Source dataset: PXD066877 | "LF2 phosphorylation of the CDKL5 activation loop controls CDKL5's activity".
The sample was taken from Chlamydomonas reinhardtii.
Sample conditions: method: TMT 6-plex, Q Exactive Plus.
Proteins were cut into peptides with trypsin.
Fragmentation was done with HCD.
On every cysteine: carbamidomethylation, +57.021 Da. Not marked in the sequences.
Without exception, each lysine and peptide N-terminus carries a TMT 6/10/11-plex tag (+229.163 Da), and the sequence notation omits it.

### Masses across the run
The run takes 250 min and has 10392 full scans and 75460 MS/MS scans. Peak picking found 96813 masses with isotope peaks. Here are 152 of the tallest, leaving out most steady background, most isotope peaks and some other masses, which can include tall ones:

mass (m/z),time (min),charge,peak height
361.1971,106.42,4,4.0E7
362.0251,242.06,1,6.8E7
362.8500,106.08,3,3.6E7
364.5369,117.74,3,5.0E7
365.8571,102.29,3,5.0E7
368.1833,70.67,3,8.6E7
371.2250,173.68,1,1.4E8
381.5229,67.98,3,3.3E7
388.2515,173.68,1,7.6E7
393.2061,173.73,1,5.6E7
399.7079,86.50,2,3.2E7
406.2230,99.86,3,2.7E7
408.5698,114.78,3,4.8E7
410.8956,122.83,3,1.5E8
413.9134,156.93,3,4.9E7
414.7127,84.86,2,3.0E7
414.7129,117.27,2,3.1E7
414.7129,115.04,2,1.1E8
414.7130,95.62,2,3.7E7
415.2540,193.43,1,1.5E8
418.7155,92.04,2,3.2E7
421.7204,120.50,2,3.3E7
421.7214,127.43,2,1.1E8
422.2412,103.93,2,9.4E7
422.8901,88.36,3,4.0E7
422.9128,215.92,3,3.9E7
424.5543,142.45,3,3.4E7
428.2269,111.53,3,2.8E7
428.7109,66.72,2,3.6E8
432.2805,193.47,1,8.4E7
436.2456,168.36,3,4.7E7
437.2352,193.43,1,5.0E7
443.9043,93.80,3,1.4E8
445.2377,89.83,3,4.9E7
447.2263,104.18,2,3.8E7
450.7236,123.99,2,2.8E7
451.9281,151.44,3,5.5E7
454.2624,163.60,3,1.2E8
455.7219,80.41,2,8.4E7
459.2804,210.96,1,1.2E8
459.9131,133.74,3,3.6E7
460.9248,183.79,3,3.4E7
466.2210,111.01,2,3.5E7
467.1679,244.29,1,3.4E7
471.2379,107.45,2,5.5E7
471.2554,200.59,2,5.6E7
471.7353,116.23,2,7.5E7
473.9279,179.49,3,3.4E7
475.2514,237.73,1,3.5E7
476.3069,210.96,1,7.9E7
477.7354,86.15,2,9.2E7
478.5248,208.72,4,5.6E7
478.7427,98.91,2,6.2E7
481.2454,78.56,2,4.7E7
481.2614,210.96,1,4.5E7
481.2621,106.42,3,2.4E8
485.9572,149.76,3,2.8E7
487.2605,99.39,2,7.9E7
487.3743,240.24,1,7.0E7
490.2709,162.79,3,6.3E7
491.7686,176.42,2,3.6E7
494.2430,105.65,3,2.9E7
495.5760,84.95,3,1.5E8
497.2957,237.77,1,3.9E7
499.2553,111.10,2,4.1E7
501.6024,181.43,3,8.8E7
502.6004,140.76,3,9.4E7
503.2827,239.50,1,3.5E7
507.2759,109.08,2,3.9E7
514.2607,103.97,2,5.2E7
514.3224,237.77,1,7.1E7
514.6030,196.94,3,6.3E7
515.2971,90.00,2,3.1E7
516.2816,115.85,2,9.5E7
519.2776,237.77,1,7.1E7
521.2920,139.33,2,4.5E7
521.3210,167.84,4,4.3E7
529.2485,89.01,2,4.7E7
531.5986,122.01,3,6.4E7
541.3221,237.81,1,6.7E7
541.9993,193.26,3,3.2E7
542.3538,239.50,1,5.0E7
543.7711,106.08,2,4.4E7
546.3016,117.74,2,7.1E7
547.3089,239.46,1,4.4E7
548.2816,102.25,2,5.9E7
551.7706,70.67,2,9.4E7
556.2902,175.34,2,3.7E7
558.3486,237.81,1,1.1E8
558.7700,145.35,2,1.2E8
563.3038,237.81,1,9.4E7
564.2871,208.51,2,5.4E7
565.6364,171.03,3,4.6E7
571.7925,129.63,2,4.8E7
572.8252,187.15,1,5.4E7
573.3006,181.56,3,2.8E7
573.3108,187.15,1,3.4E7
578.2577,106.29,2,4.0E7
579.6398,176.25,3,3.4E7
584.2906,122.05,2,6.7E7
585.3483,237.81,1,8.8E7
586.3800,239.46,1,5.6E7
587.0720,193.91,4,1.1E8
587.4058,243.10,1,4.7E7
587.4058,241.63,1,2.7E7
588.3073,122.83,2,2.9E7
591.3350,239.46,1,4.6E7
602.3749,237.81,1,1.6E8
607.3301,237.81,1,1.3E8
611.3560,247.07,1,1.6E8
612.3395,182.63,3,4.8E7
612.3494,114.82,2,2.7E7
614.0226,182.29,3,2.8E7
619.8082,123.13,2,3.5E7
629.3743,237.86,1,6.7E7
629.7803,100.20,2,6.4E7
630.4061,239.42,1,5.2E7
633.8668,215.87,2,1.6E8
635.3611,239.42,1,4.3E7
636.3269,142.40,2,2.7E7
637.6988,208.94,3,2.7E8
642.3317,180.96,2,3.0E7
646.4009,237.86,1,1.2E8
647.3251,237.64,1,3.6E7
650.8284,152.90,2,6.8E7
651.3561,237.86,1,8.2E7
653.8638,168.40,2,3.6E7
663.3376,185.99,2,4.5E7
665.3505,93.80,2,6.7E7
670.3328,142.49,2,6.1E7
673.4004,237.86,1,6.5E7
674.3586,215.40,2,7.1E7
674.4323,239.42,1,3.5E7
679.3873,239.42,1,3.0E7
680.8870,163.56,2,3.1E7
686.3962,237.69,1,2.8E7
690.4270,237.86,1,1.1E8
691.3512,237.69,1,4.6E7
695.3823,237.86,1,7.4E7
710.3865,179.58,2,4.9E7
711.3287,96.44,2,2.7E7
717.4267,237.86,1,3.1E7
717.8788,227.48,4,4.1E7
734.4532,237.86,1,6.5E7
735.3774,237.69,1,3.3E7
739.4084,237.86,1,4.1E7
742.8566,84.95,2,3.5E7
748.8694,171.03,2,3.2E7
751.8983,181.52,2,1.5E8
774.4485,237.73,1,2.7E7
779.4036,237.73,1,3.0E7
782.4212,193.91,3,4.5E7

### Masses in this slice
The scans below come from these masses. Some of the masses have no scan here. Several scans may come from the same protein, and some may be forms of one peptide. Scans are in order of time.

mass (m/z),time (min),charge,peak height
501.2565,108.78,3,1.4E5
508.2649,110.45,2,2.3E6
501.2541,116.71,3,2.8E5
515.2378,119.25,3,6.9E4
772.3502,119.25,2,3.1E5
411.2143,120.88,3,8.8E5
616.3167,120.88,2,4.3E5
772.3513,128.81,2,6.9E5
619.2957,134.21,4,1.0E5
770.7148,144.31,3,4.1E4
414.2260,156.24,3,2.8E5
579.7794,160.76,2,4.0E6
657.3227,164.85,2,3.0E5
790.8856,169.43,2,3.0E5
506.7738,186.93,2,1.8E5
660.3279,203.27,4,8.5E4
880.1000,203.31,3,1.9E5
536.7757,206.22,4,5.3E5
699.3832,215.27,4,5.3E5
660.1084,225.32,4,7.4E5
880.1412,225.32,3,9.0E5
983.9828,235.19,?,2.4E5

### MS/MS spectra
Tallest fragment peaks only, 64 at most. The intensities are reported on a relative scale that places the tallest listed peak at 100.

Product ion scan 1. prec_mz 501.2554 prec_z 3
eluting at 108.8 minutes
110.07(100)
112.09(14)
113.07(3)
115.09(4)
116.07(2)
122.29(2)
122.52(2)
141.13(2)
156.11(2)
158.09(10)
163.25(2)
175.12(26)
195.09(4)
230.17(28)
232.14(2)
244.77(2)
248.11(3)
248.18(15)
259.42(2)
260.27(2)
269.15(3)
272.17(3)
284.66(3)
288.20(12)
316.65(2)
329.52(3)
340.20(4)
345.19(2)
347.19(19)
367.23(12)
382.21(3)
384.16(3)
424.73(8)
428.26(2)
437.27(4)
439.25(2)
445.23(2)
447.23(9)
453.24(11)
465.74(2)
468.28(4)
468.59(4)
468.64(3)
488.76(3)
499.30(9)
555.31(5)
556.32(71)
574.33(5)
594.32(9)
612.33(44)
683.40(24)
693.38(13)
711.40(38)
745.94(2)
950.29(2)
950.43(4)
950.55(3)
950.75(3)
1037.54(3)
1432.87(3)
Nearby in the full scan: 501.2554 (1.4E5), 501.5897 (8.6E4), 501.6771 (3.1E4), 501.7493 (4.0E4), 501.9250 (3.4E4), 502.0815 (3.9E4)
Fragment ions: 175.12: y1 +R, 288.20: y2 +L, 367.23: b1 +H, 468.28: b2 +T, 555.31: b3 +S, 612.33: b4 +G, 711.40: b5 +V, 424.73: b6^2 +H, 453.24: b7^2 +G, 488.76: b8^2 +A, 158.09: y1-NH3, 428.26: y4-H3PO4, 499.30: y5-H3PO4, 556.32: y6-H3PO4, 1037.54: y11-H3PO4, 269.15: b3-H2O^2, 594.32: b4-H2O, 693.38: b5-H2O, 347.19: b5-H2O^2, 683.40: a5, 468.59: p-H3PO4^3, 195.09: int. HG, 110.07: imm. H, 112.09: imm. R-NH3, 230.17: whole tag
Top hit: HTSGVHGAAS(+79.97)LR 99%

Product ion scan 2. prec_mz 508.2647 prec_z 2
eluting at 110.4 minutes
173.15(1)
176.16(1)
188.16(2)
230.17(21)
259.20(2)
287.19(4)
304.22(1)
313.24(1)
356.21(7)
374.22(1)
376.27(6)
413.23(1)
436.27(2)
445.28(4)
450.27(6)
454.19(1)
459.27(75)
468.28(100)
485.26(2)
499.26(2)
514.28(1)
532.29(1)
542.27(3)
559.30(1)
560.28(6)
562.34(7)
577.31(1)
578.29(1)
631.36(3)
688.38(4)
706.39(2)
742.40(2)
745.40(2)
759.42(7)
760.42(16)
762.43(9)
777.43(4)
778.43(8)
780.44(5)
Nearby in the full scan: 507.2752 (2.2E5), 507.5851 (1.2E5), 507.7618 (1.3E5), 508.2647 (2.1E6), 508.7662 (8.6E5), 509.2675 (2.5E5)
Fragment ions: no ion series assigned
Top hit: none found

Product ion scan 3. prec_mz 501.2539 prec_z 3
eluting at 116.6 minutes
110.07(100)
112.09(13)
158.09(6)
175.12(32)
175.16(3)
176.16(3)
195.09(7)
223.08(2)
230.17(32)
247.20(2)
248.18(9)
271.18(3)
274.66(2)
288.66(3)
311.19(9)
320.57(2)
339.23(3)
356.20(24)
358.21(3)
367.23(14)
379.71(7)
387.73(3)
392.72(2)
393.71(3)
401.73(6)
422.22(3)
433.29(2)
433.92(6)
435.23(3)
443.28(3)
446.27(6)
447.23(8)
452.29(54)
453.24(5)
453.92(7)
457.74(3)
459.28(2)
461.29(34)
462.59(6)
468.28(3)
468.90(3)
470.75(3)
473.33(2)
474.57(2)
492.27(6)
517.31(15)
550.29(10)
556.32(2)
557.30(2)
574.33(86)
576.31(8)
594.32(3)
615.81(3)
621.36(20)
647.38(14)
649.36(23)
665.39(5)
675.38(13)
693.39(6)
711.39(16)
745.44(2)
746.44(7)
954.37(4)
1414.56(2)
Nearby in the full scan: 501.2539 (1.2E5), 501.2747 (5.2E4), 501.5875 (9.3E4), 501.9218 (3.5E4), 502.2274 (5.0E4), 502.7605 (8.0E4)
The same precursor as scan 1, but 8 min later. A modification may sit on another residue here, which would move the fragments between the two sites. Recurring here: scan 1's b1, b2 and y1.
Fragment ions: 175.12: y1 +R, 446.27: y4 +ASL, 517.31: y5 +A, 574.33: y6 +G, 711.39: y7 +H, 356.20: y7^2, 367.23: b1 +H, 468.28: b2 +T, 158.09: y1-NH3, 271.18: y2-NH3, 358.21: y3-NH3, 556.32: y6-H2O, 557.30: y6-NH3, 594.32: b4-H3PO4, 693.39: b5-H3PO4, 339.23: a1, 195.09: int. HG, 110.07: imm. H, 112.09: imm. R-NH3, 230.17: whole tag
Top hit: HTS(+79.97)GVHGAASLR 95%

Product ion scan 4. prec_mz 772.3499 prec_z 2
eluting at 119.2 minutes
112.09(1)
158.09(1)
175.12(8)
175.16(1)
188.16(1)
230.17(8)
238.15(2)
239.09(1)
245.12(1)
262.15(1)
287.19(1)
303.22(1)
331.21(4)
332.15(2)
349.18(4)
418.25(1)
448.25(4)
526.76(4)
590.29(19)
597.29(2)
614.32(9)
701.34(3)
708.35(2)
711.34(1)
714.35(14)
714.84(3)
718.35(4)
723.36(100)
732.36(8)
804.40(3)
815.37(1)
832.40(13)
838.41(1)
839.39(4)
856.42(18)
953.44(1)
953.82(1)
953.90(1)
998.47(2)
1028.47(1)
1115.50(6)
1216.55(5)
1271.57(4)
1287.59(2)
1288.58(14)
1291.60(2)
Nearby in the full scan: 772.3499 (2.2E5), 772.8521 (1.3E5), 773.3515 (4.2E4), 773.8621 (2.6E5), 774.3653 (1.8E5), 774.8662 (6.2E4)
Fragment ions: 175.12: y1 +R, 262.15: y2 +S, 349.18: y3 +S, 448.25: y4 +V, 331.21: b1 +T, 418.25: b2 +S, 590.29: b4 +GD, 718.35: b5 +Q, 832.40: b6 +N, 158.09: y1-NH3, 245.12: y2-NH3, 332.15: y3-NH3, 614.32: y6-H3PO4, 856.42: y8-H3PO4, 1028.47: y10-H3PO4, 1115.50: y11-H3PO4, 815.37: b6-NH3, 998.47: b8-H3PO4, 303.22: a1, 804.40: a6, 723.36: p-H3PO4^2, 112.09: imm. R-NH3, 230.17: whole tag
Top hit: TSGDQNPS(+79.97)VSSR 99%

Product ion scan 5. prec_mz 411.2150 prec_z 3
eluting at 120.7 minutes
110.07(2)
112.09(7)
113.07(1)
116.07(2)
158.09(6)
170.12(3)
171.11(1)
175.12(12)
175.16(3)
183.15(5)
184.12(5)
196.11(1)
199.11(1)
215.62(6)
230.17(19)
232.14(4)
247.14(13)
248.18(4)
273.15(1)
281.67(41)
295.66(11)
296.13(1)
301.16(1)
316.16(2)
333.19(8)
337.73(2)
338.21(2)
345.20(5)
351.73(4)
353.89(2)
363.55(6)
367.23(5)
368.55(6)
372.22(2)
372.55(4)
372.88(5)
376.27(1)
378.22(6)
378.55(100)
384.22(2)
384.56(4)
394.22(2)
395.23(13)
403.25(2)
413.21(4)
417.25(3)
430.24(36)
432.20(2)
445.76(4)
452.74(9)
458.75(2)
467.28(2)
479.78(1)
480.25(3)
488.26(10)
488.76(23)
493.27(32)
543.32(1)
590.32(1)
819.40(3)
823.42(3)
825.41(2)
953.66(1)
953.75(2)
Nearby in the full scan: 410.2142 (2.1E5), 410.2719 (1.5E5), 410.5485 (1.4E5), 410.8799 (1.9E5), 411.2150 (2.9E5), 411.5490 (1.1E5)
Fragment ions: 175.12: y1 +R, 232.14: y2 +G, 333.19: y3 +T, 430.24: y4 +P, 215.62: y4^2, 543.32: y5 +L, 367.23: b1 +H, 184.12: b1^2, 296.13: b3^2 +GS(+79.97), 158.09: y1-NH3, 316.16: y3-NH3, 413.21: y4-NH3, 493.27: b3-H3PO4, 247.14: b3-H3PO4^2, 590.32: b4-H3PO4, 295.66: b4-H3PO4^2, 378.22: p-H3PO4^3, 110.07: imm. H, 112.09: imm. R-NH3, 230.17: whole tag, 378.55: p-H3PO4^3 M+1
Top hit: HGS(+79.97)PLPTGR at M+1 90%

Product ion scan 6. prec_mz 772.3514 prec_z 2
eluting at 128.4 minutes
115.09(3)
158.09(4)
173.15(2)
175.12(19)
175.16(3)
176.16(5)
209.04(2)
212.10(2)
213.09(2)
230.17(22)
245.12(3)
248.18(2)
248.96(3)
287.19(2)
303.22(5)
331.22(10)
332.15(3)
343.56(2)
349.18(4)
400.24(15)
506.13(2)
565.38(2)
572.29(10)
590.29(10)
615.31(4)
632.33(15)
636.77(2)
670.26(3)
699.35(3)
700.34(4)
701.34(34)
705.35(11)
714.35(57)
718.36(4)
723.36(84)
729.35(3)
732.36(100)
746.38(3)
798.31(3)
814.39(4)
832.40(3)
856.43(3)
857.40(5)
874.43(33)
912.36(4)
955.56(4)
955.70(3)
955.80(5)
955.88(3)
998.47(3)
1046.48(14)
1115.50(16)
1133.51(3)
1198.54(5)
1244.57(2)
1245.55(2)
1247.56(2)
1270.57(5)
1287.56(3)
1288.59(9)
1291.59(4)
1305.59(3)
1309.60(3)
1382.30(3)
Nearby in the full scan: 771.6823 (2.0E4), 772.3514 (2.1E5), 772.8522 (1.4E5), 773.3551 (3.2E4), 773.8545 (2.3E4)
Same precursor as scan 4, but 9 min later. A modification may sit on another residue here, which would move the fragments between the two sites. Recurring here: scan 4's b1, y1 and y3.
Fragment ions: 175.12: y1 +R, 349.18: y3 +SS, 632.33: y6 +PSV, 746.38: y7 +N, 874.43: y8 +Q, 1046.48: y10 +GD, 331.22: b1 +T, 670.26: b4 +S(+79.97)GD, 798.31: b5 +Q, 912.36: b6 +N, 158.09: y1-NH3, 245.12: y2-NH3, 332.15: y3-NH3, 615.31: y6-NH3, 729.35: y7-NH3, 856.43: y8-H2O, 857.40: y8-NH3, 1115.50: y11-H3PO4, 400.24: b2-H3PO4, 572.29: b4-H3PO4, 700.34: b5-H3PO4, 814.39: b6-H3PO4, 998.47: b8-H3PO4, 303.22: a1, 723.36: p-H3PO4^2, 212.10: int. NP, 230.17: whole tag
Top hit: TS(+79.97)GDQNPSVSSR 99%

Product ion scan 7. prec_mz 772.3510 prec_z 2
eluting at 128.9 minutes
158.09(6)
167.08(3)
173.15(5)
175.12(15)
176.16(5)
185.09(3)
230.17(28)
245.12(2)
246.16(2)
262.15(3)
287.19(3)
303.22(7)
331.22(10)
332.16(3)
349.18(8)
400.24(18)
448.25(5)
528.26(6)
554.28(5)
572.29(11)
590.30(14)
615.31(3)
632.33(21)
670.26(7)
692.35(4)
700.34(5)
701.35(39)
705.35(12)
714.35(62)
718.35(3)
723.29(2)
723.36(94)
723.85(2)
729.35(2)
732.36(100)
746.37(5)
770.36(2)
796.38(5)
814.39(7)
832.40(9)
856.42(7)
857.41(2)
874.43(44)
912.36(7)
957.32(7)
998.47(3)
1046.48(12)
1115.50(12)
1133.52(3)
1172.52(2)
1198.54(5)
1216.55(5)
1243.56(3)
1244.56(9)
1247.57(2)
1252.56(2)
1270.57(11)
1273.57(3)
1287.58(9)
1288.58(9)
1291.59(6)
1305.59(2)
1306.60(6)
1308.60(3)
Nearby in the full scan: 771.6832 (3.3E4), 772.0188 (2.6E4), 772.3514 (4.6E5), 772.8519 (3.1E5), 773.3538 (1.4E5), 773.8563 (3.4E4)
The same precursor as scan 6. Shared peaks include that scan's b4, b6, y1, y3, y6, y7, y8 and y10.
Fragment ions: 175.12: y1 +R, 262.15: y2 +S, 349.18: y3 +S, 448.25: y4 +V, 632.33: y6 +PS, 746.37: y7 +N, 874.43: y8 +Q, 1046.48: y10 +GD, 331.22: b1 +T, 670.26: b4 +S(+79.97)GD, 912.36: b6 +QN, 158.09: y1-NH3, 245.12: y2-NH3, 332.16: y3-NH3, 615.31: y6-NH3, 729.35: y7-NH3, 856.42: y8-H2O, 857.41: y8-NH3, 1115.50: y11-H3PO4, 400.24: b2-H3PO4, 572.29: b4-H3PO4, 700.34: b5-H3PO4, 814.39: b6-H3PO4, 998.47: b8-H3PO4, 303.22: a1, 723.36: p-H3PO4^2, 167.08: int. PS-H2O, 185.09: int. PS, 230.17: whole tag
Top hit: TS(+79.97)GDQNPSVSSR 98%

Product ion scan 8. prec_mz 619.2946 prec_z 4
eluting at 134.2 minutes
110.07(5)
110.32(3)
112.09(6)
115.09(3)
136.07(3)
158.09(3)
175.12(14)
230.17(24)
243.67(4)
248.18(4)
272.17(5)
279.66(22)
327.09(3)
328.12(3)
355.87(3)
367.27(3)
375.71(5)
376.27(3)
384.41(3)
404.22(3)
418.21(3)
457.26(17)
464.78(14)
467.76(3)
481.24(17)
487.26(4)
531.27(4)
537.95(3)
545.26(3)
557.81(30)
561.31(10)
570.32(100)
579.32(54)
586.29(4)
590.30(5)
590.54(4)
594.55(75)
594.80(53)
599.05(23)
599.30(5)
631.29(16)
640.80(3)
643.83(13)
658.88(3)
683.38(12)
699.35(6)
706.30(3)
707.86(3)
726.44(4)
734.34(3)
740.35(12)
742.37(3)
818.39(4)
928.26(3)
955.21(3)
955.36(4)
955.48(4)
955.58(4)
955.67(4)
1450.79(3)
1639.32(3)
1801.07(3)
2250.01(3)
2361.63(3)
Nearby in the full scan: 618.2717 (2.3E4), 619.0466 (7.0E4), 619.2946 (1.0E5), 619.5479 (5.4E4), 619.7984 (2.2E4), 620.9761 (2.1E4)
Fragment ions: 175.12: y1 +R, 272.17: y2 +P, 464.78: y7^2, 557.81: y9^2 +GE, 643.83: y11^2 +GD, 707.86: y12^2 +Q, 279.66: b3^2 +RGD, 418.21: b6^2 +GYG, 158.09: y1-NH3, 726.44: y5-NH3, 699.35: y12-NH3^2, 742.37: y13-H3PO4^2, 481.24: b8-H3PO4^2, 545.26: b9-H3PO4^2, 631.29: b11-H3PO4^2, 594.55: p-H3PO4^4, 112.09: imm. R-NH3, 136.07: imm. Y, 230.17: whole tag, 594.80: p-H3PO4^4 M+1
Top hit: RGDGYGGS(+79.97)QGDGEGQGGKPR at M+1 90%

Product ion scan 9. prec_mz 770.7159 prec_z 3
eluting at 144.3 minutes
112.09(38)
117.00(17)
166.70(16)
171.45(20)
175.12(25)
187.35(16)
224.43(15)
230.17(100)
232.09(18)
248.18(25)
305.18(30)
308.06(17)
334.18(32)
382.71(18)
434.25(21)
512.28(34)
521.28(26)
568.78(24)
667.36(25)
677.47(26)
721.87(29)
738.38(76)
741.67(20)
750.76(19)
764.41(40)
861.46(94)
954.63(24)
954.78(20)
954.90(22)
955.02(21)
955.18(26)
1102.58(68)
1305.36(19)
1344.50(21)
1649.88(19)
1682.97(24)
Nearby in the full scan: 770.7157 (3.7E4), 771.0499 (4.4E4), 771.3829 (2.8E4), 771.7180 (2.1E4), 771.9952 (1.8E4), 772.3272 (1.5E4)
Fragment ions: 175.12: y1 +R, 667.36: y6, 334.18: y6^2, 764.41: y7 +P, 382.71: y7^2, 861.46: y8 +P, 1102.58: y11 +PGS, 305.18: b4-H3PO4^2, 512.28: b8-H3PO4^2, 112.09: imm. R-NH3, 230.17: whole tag
Top hit: RPGS(+79.97)ASQQSPGSPPHGLNAR 65% or RPGSASQQS(+79.97)PGSPPHGLNAR 15% or another sequence or form 20%

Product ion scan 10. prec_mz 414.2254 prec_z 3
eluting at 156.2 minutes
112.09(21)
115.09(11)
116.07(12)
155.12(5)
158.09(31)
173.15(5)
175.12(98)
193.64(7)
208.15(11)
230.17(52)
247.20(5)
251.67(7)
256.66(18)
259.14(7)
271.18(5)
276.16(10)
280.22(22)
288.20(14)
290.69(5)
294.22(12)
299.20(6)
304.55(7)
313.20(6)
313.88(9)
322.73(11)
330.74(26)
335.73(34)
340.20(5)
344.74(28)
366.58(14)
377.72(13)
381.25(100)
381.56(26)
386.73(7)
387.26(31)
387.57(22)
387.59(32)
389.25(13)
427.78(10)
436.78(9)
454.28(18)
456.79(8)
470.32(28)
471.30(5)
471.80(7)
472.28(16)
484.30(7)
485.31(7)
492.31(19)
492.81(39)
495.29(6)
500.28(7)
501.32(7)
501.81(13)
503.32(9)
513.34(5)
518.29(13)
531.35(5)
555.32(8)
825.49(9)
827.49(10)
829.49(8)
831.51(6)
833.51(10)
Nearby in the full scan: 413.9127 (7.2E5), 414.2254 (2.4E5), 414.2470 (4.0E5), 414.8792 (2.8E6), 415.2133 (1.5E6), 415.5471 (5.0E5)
Fragment ions: 175.12: y1 +R, 276.16: y2 +T, 389.25: y3 +I, 518.29: y4 +E, 193.64: b1^2 +R, 158.09: y1-NH3, 259.14: y2-NH3, 500.28: y4-H2O, 256.66: b3-H3PO4^2, 313.20: b4-H3PO4^2, 377.72: b5-H3PO4^2, 381.56: p-H3PO4^3, 112.09: imm. R-NH3, 230.17: whole tag
Top hit: RGS(+79.97)LEITR 99%

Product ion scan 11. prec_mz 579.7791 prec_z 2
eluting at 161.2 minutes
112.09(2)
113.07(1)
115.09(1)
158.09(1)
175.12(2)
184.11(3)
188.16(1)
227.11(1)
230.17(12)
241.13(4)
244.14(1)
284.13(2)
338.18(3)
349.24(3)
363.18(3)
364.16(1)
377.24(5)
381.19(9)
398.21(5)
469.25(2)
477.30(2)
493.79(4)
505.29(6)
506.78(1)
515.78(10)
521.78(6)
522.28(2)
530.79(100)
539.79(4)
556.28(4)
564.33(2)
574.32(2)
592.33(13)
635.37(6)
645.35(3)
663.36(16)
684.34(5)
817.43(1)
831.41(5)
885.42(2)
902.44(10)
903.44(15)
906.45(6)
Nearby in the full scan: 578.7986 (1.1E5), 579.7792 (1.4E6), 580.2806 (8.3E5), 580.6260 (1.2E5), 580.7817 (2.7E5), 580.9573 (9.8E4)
Fragment ions: 175.12: y1 +R, 377.24: b1 +F, 505.29: b2 +Q, 592.33: b3 +S, 663.36: b4 +A, 817.43: b6 +PG, 158.09: y1-NH3, 244.14: y2-H3PO4, 398.21: y4-H3PO4, 469.25: y5-H3PO4, 556.28: y6-H3PO4, 684.34: y7-H3PO4, 574.32: b3-H2O, 645.35: b4-H2O, 349.24: a1, 477.30: a2, 564.33: a3, 635.37: a4, 530.79: p-H3PO4^2, 112.09: imm. R-NH3, 230.17: whole tag
Top hit: FQSAPGS(+79.97)R 99%

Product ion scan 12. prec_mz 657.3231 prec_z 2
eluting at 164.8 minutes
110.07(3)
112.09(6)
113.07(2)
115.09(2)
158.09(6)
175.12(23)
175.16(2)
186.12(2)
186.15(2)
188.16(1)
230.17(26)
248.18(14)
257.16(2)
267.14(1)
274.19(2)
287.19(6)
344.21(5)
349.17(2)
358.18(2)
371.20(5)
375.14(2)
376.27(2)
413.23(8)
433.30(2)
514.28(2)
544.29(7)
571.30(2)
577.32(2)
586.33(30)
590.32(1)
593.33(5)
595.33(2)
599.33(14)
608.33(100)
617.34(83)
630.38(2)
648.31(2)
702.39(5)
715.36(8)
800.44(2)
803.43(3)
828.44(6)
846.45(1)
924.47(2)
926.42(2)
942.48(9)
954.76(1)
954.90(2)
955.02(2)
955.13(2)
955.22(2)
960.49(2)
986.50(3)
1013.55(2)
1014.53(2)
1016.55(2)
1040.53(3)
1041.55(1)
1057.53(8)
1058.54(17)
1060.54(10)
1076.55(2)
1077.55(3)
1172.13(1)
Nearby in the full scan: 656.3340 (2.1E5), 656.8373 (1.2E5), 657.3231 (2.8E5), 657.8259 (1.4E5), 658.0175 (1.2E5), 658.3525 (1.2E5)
Fragment ions: 175.12: y1 +R, 274.19: y2 +V, 702.39: y7, 803.43: y8 +T, 287.19: b1 +G, 344.21: b2 +G, 926.42: b8, 158.09: y1-NH3, 257.16: y2-NH3, 371.20: y3-NH3, 413.23: b3-H3PO4, 514.28: b4-H3PO4, 571.30: b5-H3PO4, 715.36: b7-H3PO4, 828.44: b8-H3PO4, 942.48: b9-H3PO4, 1041.55: b10-H3PO4, 608.33: p-H3PO4^2, 648.31: p-H2O^2, 112.09: imm. R-NH3, 230.17: whole tag
Top hit: GGS(+79.97)TGSGLNVR 99%

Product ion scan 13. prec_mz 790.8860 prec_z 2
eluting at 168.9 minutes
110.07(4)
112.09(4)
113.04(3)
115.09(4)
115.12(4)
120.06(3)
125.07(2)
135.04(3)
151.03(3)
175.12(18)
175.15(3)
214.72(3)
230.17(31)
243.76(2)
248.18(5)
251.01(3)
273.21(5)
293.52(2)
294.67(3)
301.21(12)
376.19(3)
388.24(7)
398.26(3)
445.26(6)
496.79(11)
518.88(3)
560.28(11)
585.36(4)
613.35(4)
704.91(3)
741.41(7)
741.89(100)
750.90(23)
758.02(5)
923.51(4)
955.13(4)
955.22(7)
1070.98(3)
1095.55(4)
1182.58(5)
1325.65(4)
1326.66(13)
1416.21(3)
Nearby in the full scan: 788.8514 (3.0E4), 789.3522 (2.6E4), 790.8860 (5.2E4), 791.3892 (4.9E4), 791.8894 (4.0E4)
Fragment ions: 175.12: y1 +R, 376.19: y4 +GGS, 560.28: y6 +PS, 301.21: b1 +A, 388.24: b2 +S, 445.26: b3 +G, 613.35: b5 +PA, 741.41: b7 +GA, 1095.55: y13-H3PO4, 1182.58: y14-H3PO4, 923.51: b9-H3PO4, 273.21: a1, 741.89: p-H3PO4^2, 112.09: imm. R-NH3, 230.17: whole tag
Top hit: ASGPAGAIS(+79.97)PSGGSR 99%

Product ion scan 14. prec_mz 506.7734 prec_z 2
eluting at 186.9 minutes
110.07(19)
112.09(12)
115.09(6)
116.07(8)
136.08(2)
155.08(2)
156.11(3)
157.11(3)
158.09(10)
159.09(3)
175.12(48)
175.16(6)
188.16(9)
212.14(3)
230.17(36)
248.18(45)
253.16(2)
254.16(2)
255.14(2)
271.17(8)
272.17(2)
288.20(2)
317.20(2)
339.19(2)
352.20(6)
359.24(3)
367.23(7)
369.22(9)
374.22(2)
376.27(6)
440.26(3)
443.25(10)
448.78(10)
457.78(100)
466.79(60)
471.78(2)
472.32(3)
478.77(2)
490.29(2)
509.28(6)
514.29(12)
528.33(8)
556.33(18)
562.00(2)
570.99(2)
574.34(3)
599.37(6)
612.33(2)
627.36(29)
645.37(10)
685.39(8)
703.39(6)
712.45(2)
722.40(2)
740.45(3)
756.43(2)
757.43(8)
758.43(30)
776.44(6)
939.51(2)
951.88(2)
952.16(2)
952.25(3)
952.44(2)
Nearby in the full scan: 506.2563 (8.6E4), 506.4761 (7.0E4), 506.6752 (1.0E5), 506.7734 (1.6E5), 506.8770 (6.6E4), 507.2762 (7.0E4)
Fragment ions: 175.12: y1 +R, 288.20: y2 +L, 359.24: y3 +A, 472.32: y4 +L, 317.20: b1 +S, 374.22: b2 +G, 157.11: y1-H2O, 158.09: y1-NH3, 271.17: y2-NH3, 443.25: b3-H3PO4, 556.33: b4-H3PO4, 627.36: b5-H3PO4, 740.45: b6-H3PO4, 457.78: p-H3PO4^2, 112.09: imm. R-NH3, 230.17: whole tag
Top hit: SGS(+79.97)LALR 85% or S(+79.97)GSLALR 10%

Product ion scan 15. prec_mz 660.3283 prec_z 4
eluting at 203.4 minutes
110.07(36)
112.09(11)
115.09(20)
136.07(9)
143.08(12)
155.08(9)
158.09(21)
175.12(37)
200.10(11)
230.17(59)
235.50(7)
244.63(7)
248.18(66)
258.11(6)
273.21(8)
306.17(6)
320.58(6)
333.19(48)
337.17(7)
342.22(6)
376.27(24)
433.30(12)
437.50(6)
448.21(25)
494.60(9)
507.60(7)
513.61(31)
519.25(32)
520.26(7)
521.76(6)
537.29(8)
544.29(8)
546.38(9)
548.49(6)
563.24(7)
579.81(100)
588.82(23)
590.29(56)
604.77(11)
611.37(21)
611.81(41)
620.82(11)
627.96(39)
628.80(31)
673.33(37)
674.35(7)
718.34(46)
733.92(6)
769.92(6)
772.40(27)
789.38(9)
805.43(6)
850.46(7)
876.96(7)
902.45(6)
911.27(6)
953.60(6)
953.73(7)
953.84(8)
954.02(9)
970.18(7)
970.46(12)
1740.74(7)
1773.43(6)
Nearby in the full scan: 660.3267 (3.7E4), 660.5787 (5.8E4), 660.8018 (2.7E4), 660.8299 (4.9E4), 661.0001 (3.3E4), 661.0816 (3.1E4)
Fragment ions: 175.12: y1 +R, 333.19: y3 +TG, 448.21: y4 +D, 519.25: y5 +A, 590.29: y6 +A, 718.34: y8 +GA, 789.38: y9 +A, 544.29: b3 +DQA, 673.33: b4 +E, 772.40: b5 +V, 158.09: y1-NH3, 970.46: b7-H3PO4, 805.43: b12-H3PO4^2, 200.10: int. GAA, 258.11: int. AAD, 112.09: imm. R-NH3, 230.17: whole tag
Top hit: DQAEVES(+79.97)PKGGAAAAGAAADTGR 99%

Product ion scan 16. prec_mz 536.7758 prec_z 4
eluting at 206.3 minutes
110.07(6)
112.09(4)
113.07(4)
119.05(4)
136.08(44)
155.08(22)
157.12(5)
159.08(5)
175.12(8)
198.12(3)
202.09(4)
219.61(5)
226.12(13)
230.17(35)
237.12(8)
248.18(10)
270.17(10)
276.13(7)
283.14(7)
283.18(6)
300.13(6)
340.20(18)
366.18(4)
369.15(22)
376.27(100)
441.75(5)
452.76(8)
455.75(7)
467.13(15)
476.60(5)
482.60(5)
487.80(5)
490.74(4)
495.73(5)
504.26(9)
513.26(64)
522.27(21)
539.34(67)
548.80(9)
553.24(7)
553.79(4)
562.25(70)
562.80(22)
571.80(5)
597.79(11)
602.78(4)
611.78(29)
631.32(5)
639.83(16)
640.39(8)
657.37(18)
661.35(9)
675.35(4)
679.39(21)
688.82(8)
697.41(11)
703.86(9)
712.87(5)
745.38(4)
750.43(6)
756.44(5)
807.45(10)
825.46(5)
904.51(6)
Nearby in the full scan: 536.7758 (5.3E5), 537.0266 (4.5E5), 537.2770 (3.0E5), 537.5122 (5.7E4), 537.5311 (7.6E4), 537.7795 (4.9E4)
Fragment ions: no ion series assigned
Top hit: no reliable match

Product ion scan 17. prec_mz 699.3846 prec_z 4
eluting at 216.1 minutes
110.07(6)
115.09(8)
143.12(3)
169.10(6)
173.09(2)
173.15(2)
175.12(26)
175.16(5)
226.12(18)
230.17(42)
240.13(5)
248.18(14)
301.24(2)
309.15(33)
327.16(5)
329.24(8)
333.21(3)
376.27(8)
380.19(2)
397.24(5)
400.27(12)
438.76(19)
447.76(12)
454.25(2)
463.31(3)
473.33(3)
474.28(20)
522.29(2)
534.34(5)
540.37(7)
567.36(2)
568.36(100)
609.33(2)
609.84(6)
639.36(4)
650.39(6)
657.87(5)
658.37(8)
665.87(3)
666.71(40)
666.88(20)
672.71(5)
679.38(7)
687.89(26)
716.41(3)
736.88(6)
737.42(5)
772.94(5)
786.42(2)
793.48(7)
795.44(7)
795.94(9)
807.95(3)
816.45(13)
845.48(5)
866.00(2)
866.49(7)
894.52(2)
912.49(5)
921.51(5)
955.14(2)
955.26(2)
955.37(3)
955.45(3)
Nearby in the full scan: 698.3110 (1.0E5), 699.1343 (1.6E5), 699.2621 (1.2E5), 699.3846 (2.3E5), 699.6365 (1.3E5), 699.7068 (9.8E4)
Fragment ions: 175.12: y1 +R, 736.88: y14^2, 329.24: b1 +V, 400.27: b2 +A, 568.36: b4 +PA, 793.48: b6 +PQ, 894.52: b7 +T, 639.36: y13-H3PO4^2, 687.89: y14-H3PO4^2, 737.42: y15-H3PO4^2, 772.94: y16-H3PO4^2, 816.45: y17-H3PO4^2, 866.00: y18-H3PO4^2, 301.24: a1, 540.37: a4, 240.13: int. APA, 309.15: int. PQT-H2O, 327.16: int. PQT, 230.17: whole tag, 866.49: y18-H3PO4^2 M+1
Top hit: VAPAPQTAVSAVPPAAGGVRPTS(+79.97)ARR at M+1 60% or VAPAPQTAVSAVPPAAGGVRPT(+79.97)SARR at M+1 30%

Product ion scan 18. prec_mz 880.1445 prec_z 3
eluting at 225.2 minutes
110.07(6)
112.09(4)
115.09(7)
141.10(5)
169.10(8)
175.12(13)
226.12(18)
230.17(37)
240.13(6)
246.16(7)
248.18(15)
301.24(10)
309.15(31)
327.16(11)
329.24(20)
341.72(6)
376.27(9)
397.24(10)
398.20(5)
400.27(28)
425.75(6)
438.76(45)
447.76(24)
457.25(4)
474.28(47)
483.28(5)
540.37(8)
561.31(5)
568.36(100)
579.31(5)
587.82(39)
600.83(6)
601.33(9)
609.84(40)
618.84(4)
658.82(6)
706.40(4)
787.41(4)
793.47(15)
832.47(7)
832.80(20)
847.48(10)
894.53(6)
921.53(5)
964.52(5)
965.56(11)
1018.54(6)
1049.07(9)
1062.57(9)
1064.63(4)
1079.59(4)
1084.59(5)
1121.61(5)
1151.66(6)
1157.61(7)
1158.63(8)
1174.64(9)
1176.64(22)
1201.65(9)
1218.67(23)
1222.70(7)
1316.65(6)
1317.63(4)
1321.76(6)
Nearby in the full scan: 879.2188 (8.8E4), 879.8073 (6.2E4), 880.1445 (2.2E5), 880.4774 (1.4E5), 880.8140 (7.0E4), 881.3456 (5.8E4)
Fragment ions: 175.12: y1 +R, 246.16: y2 +A, 1316.65: y13, 658.82: y13^2, 329.24: b1 +V, 400.27: b2 +A, 568.36: b4 +PA, 793.47: b6 +PQ, 894.53: b7 +T, 965.56: b8 +A, 1064.63: b9 +V, 1151.66: b10 +S, 1222.70: b11 +A, 1321.76: b12 +V, 1121.61: y12-H3PO4, 561.31: y12-H3PO4^2, 1218.67: y13-H3PO4, 609.84: y13-H3PO4^2, 301.24: a1, 540.37: a4, 240.13: int. APA, 309.15: int. PQT-H2O, 327.16: int. PQT, 398.20: int. APQT, 112.09: imm. R-NH3, 230.17: whole tag
Top hit: VAPAPQTAVSAVPPAAGGVRPTS(+79.97)AR at M+1 65% or VAPAPQTAVSAVPPAAGGVRPT(+79.97)SAR at M+1 30%

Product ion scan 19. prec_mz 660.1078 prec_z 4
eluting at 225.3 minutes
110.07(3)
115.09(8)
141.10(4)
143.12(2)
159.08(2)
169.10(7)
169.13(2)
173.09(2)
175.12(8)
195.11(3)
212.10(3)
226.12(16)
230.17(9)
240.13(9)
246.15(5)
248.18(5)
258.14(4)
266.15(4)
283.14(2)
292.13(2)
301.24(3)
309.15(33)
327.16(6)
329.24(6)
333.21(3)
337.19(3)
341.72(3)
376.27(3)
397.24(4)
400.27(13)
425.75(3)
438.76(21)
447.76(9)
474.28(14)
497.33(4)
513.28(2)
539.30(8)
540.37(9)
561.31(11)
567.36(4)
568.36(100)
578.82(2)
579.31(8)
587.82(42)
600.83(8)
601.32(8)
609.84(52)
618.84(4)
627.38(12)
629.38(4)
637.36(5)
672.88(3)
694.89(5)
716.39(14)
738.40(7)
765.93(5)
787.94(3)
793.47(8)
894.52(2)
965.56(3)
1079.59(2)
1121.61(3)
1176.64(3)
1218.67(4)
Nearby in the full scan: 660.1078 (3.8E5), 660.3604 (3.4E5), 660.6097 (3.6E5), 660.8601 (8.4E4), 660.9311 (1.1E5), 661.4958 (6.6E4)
Fragment ions: 175.12: y1 +R, 246.15: y2 +A, 329.24: b1 +V, 400.27: b2 +A, 497.33: b3 +P, 568.36: b4 +A, 793.47: b6 +PQ, 894.52: b7 +T, 965.56: b8 +A, 513.28: y5-H3PO4, 1121.61: y12-H3PO4, 561.31: y12-H3PO4^2, 1218.67: y13-H3PO4, 609.84: y13-H3PO4^2, 694.89: y15-H3PO4^2, 738.40: y16-H3PO4^2, 787.94: y17-H3PO4^2, 301.24: a1, 540.37: a4, 141.10: int. AP-CO, 159.08: int. SA, 169.10: int. AP, 173.09: int. TA, 195.11: int. PP, 226.12: int. PQ, 240.13: int. APA, 258.14: int. AVS, 266.15: int. PAP, 309.15: int. PQT-H2O, 327.16: int. PQT, 337.19: int. APAP, 230.17: whole tag
Top hit: VAPAPQTAVSAVPPAAGGVRPTS(+79.97)AR 75% or VAPAPQTAVSAVPPAAGGVRPT(+79.97)SAR 25%

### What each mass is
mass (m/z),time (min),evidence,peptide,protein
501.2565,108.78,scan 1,HTSGVHGAAS(+79.97)LR,Ion transport domain-containing protein (A0A2K3DJW6)
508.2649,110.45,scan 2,no label,-
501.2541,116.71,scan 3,HTS(+79.97)GVHGAASLR,Ion transport domain-containing protein (A0A2K3DJW6)
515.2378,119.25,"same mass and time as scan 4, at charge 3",TSGDQNPS(+79.97)VSSR,Ion transport domain-containing protein (A0A2K3DJW6)
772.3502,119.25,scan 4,TSGDQNPS(+79.97)VSSR,Ion transport domain-containing protein (A0A2K3DJW6)
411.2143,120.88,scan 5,HGS(+79.97)PLPTGR at M+1,Uncharacterized protein (A0A2K3DJD9)
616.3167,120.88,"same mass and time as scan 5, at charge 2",HGS(+79.97)PLPTGR at M+1,Uncharacterized protein (A0A2K3DJD9)
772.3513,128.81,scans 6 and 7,TS(+79.97)GDQNPSVSSR,Ion transport domain-containing protein (A0A2K3DJW6)
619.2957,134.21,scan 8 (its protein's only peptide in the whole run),RGDGYGGS(+79.97)QGDGEGQGGKPR at M+1,Uncharacterized protein (A8JIB8) (rests on one peptide)
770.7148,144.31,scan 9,RPGS(+79.97)ASQQSPGSPPHGLNAR (site uncertain),Uncharacterized protein (A0A2K3DJD9)
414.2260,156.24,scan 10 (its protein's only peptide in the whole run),RGS(+79.97)LEITR,Uncharacterized protein (A0A2K3DGX0) (rests on one peptide)
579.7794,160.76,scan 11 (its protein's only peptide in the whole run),FQSAPGS(+79.97)R,Sac3 (rests on one peptide)
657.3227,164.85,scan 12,GGS(+79.97)TGSGLNVR,Ion transport domain-containing protein (A0A2K3DJW6)
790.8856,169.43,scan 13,ASGPAGAIS(+79.97)PSGGSR,Uncharacterized protein (A0A2K3DJD9)
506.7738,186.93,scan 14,SGS(+79.97)LALR (site uncertain),Uncharacterized protein (A0A2K3DJD9)
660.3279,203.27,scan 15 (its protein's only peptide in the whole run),DQAEVES(+79.97)PKGGAAAAGAAADTGR,Endonuclease/exonuclease/phosphatase domain-containing protein (A0A2K3DJY3) (rests on one peptide)
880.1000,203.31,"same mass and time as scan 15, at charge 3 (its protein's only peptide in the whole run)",DQAEVES(+79.97)PKGGAAAAGAAADTGR,Endonuclease/exonuclease/phosphatase domain-containing protein (A0A2K3DJY3) (rests on one peptide)
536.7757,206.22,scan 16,no label,-
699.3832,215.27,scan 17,VAPAPQTAVSAVPPAAGGVRPTS(+79.97)ARR at M+1 (site uncertain),Ion transport domain-containing protein (A0A2K3DJW6)
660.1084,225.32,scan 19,VAPAPQTAVSAVPPAAGGVRPTS(+79.97)AR (site uncertain),Ion transport domain-containing protein (A0A2K3DJW6)
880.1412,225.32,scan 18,VAPAPQTAVSAVPPAAGGVRPTS(+79.97)AR at M+1 (site uncertain),Ion transport domain-containing protein (A0A2K3DJW6)
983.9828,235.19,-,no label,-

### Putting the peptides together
- Scans 1, 3, 4, 6, 7, 12, 17, 18 and 19: 5 peptides of Ion transport domain-containing protein (CHLRE_07g330400v5, A0A2K3DJW6). These scans cover residues 4-14, 613-624, 655-666 and 1027-1052 of its 1140 residues.
- Scans 5, 9, 13 and 14: 4 peptides of Uncharacterized protein (CHLRE_07g325717v5, A0A2K3DJD9). These scans cover residues 141-155, 302-310, 420-426 and 790-809 of its 914 residues.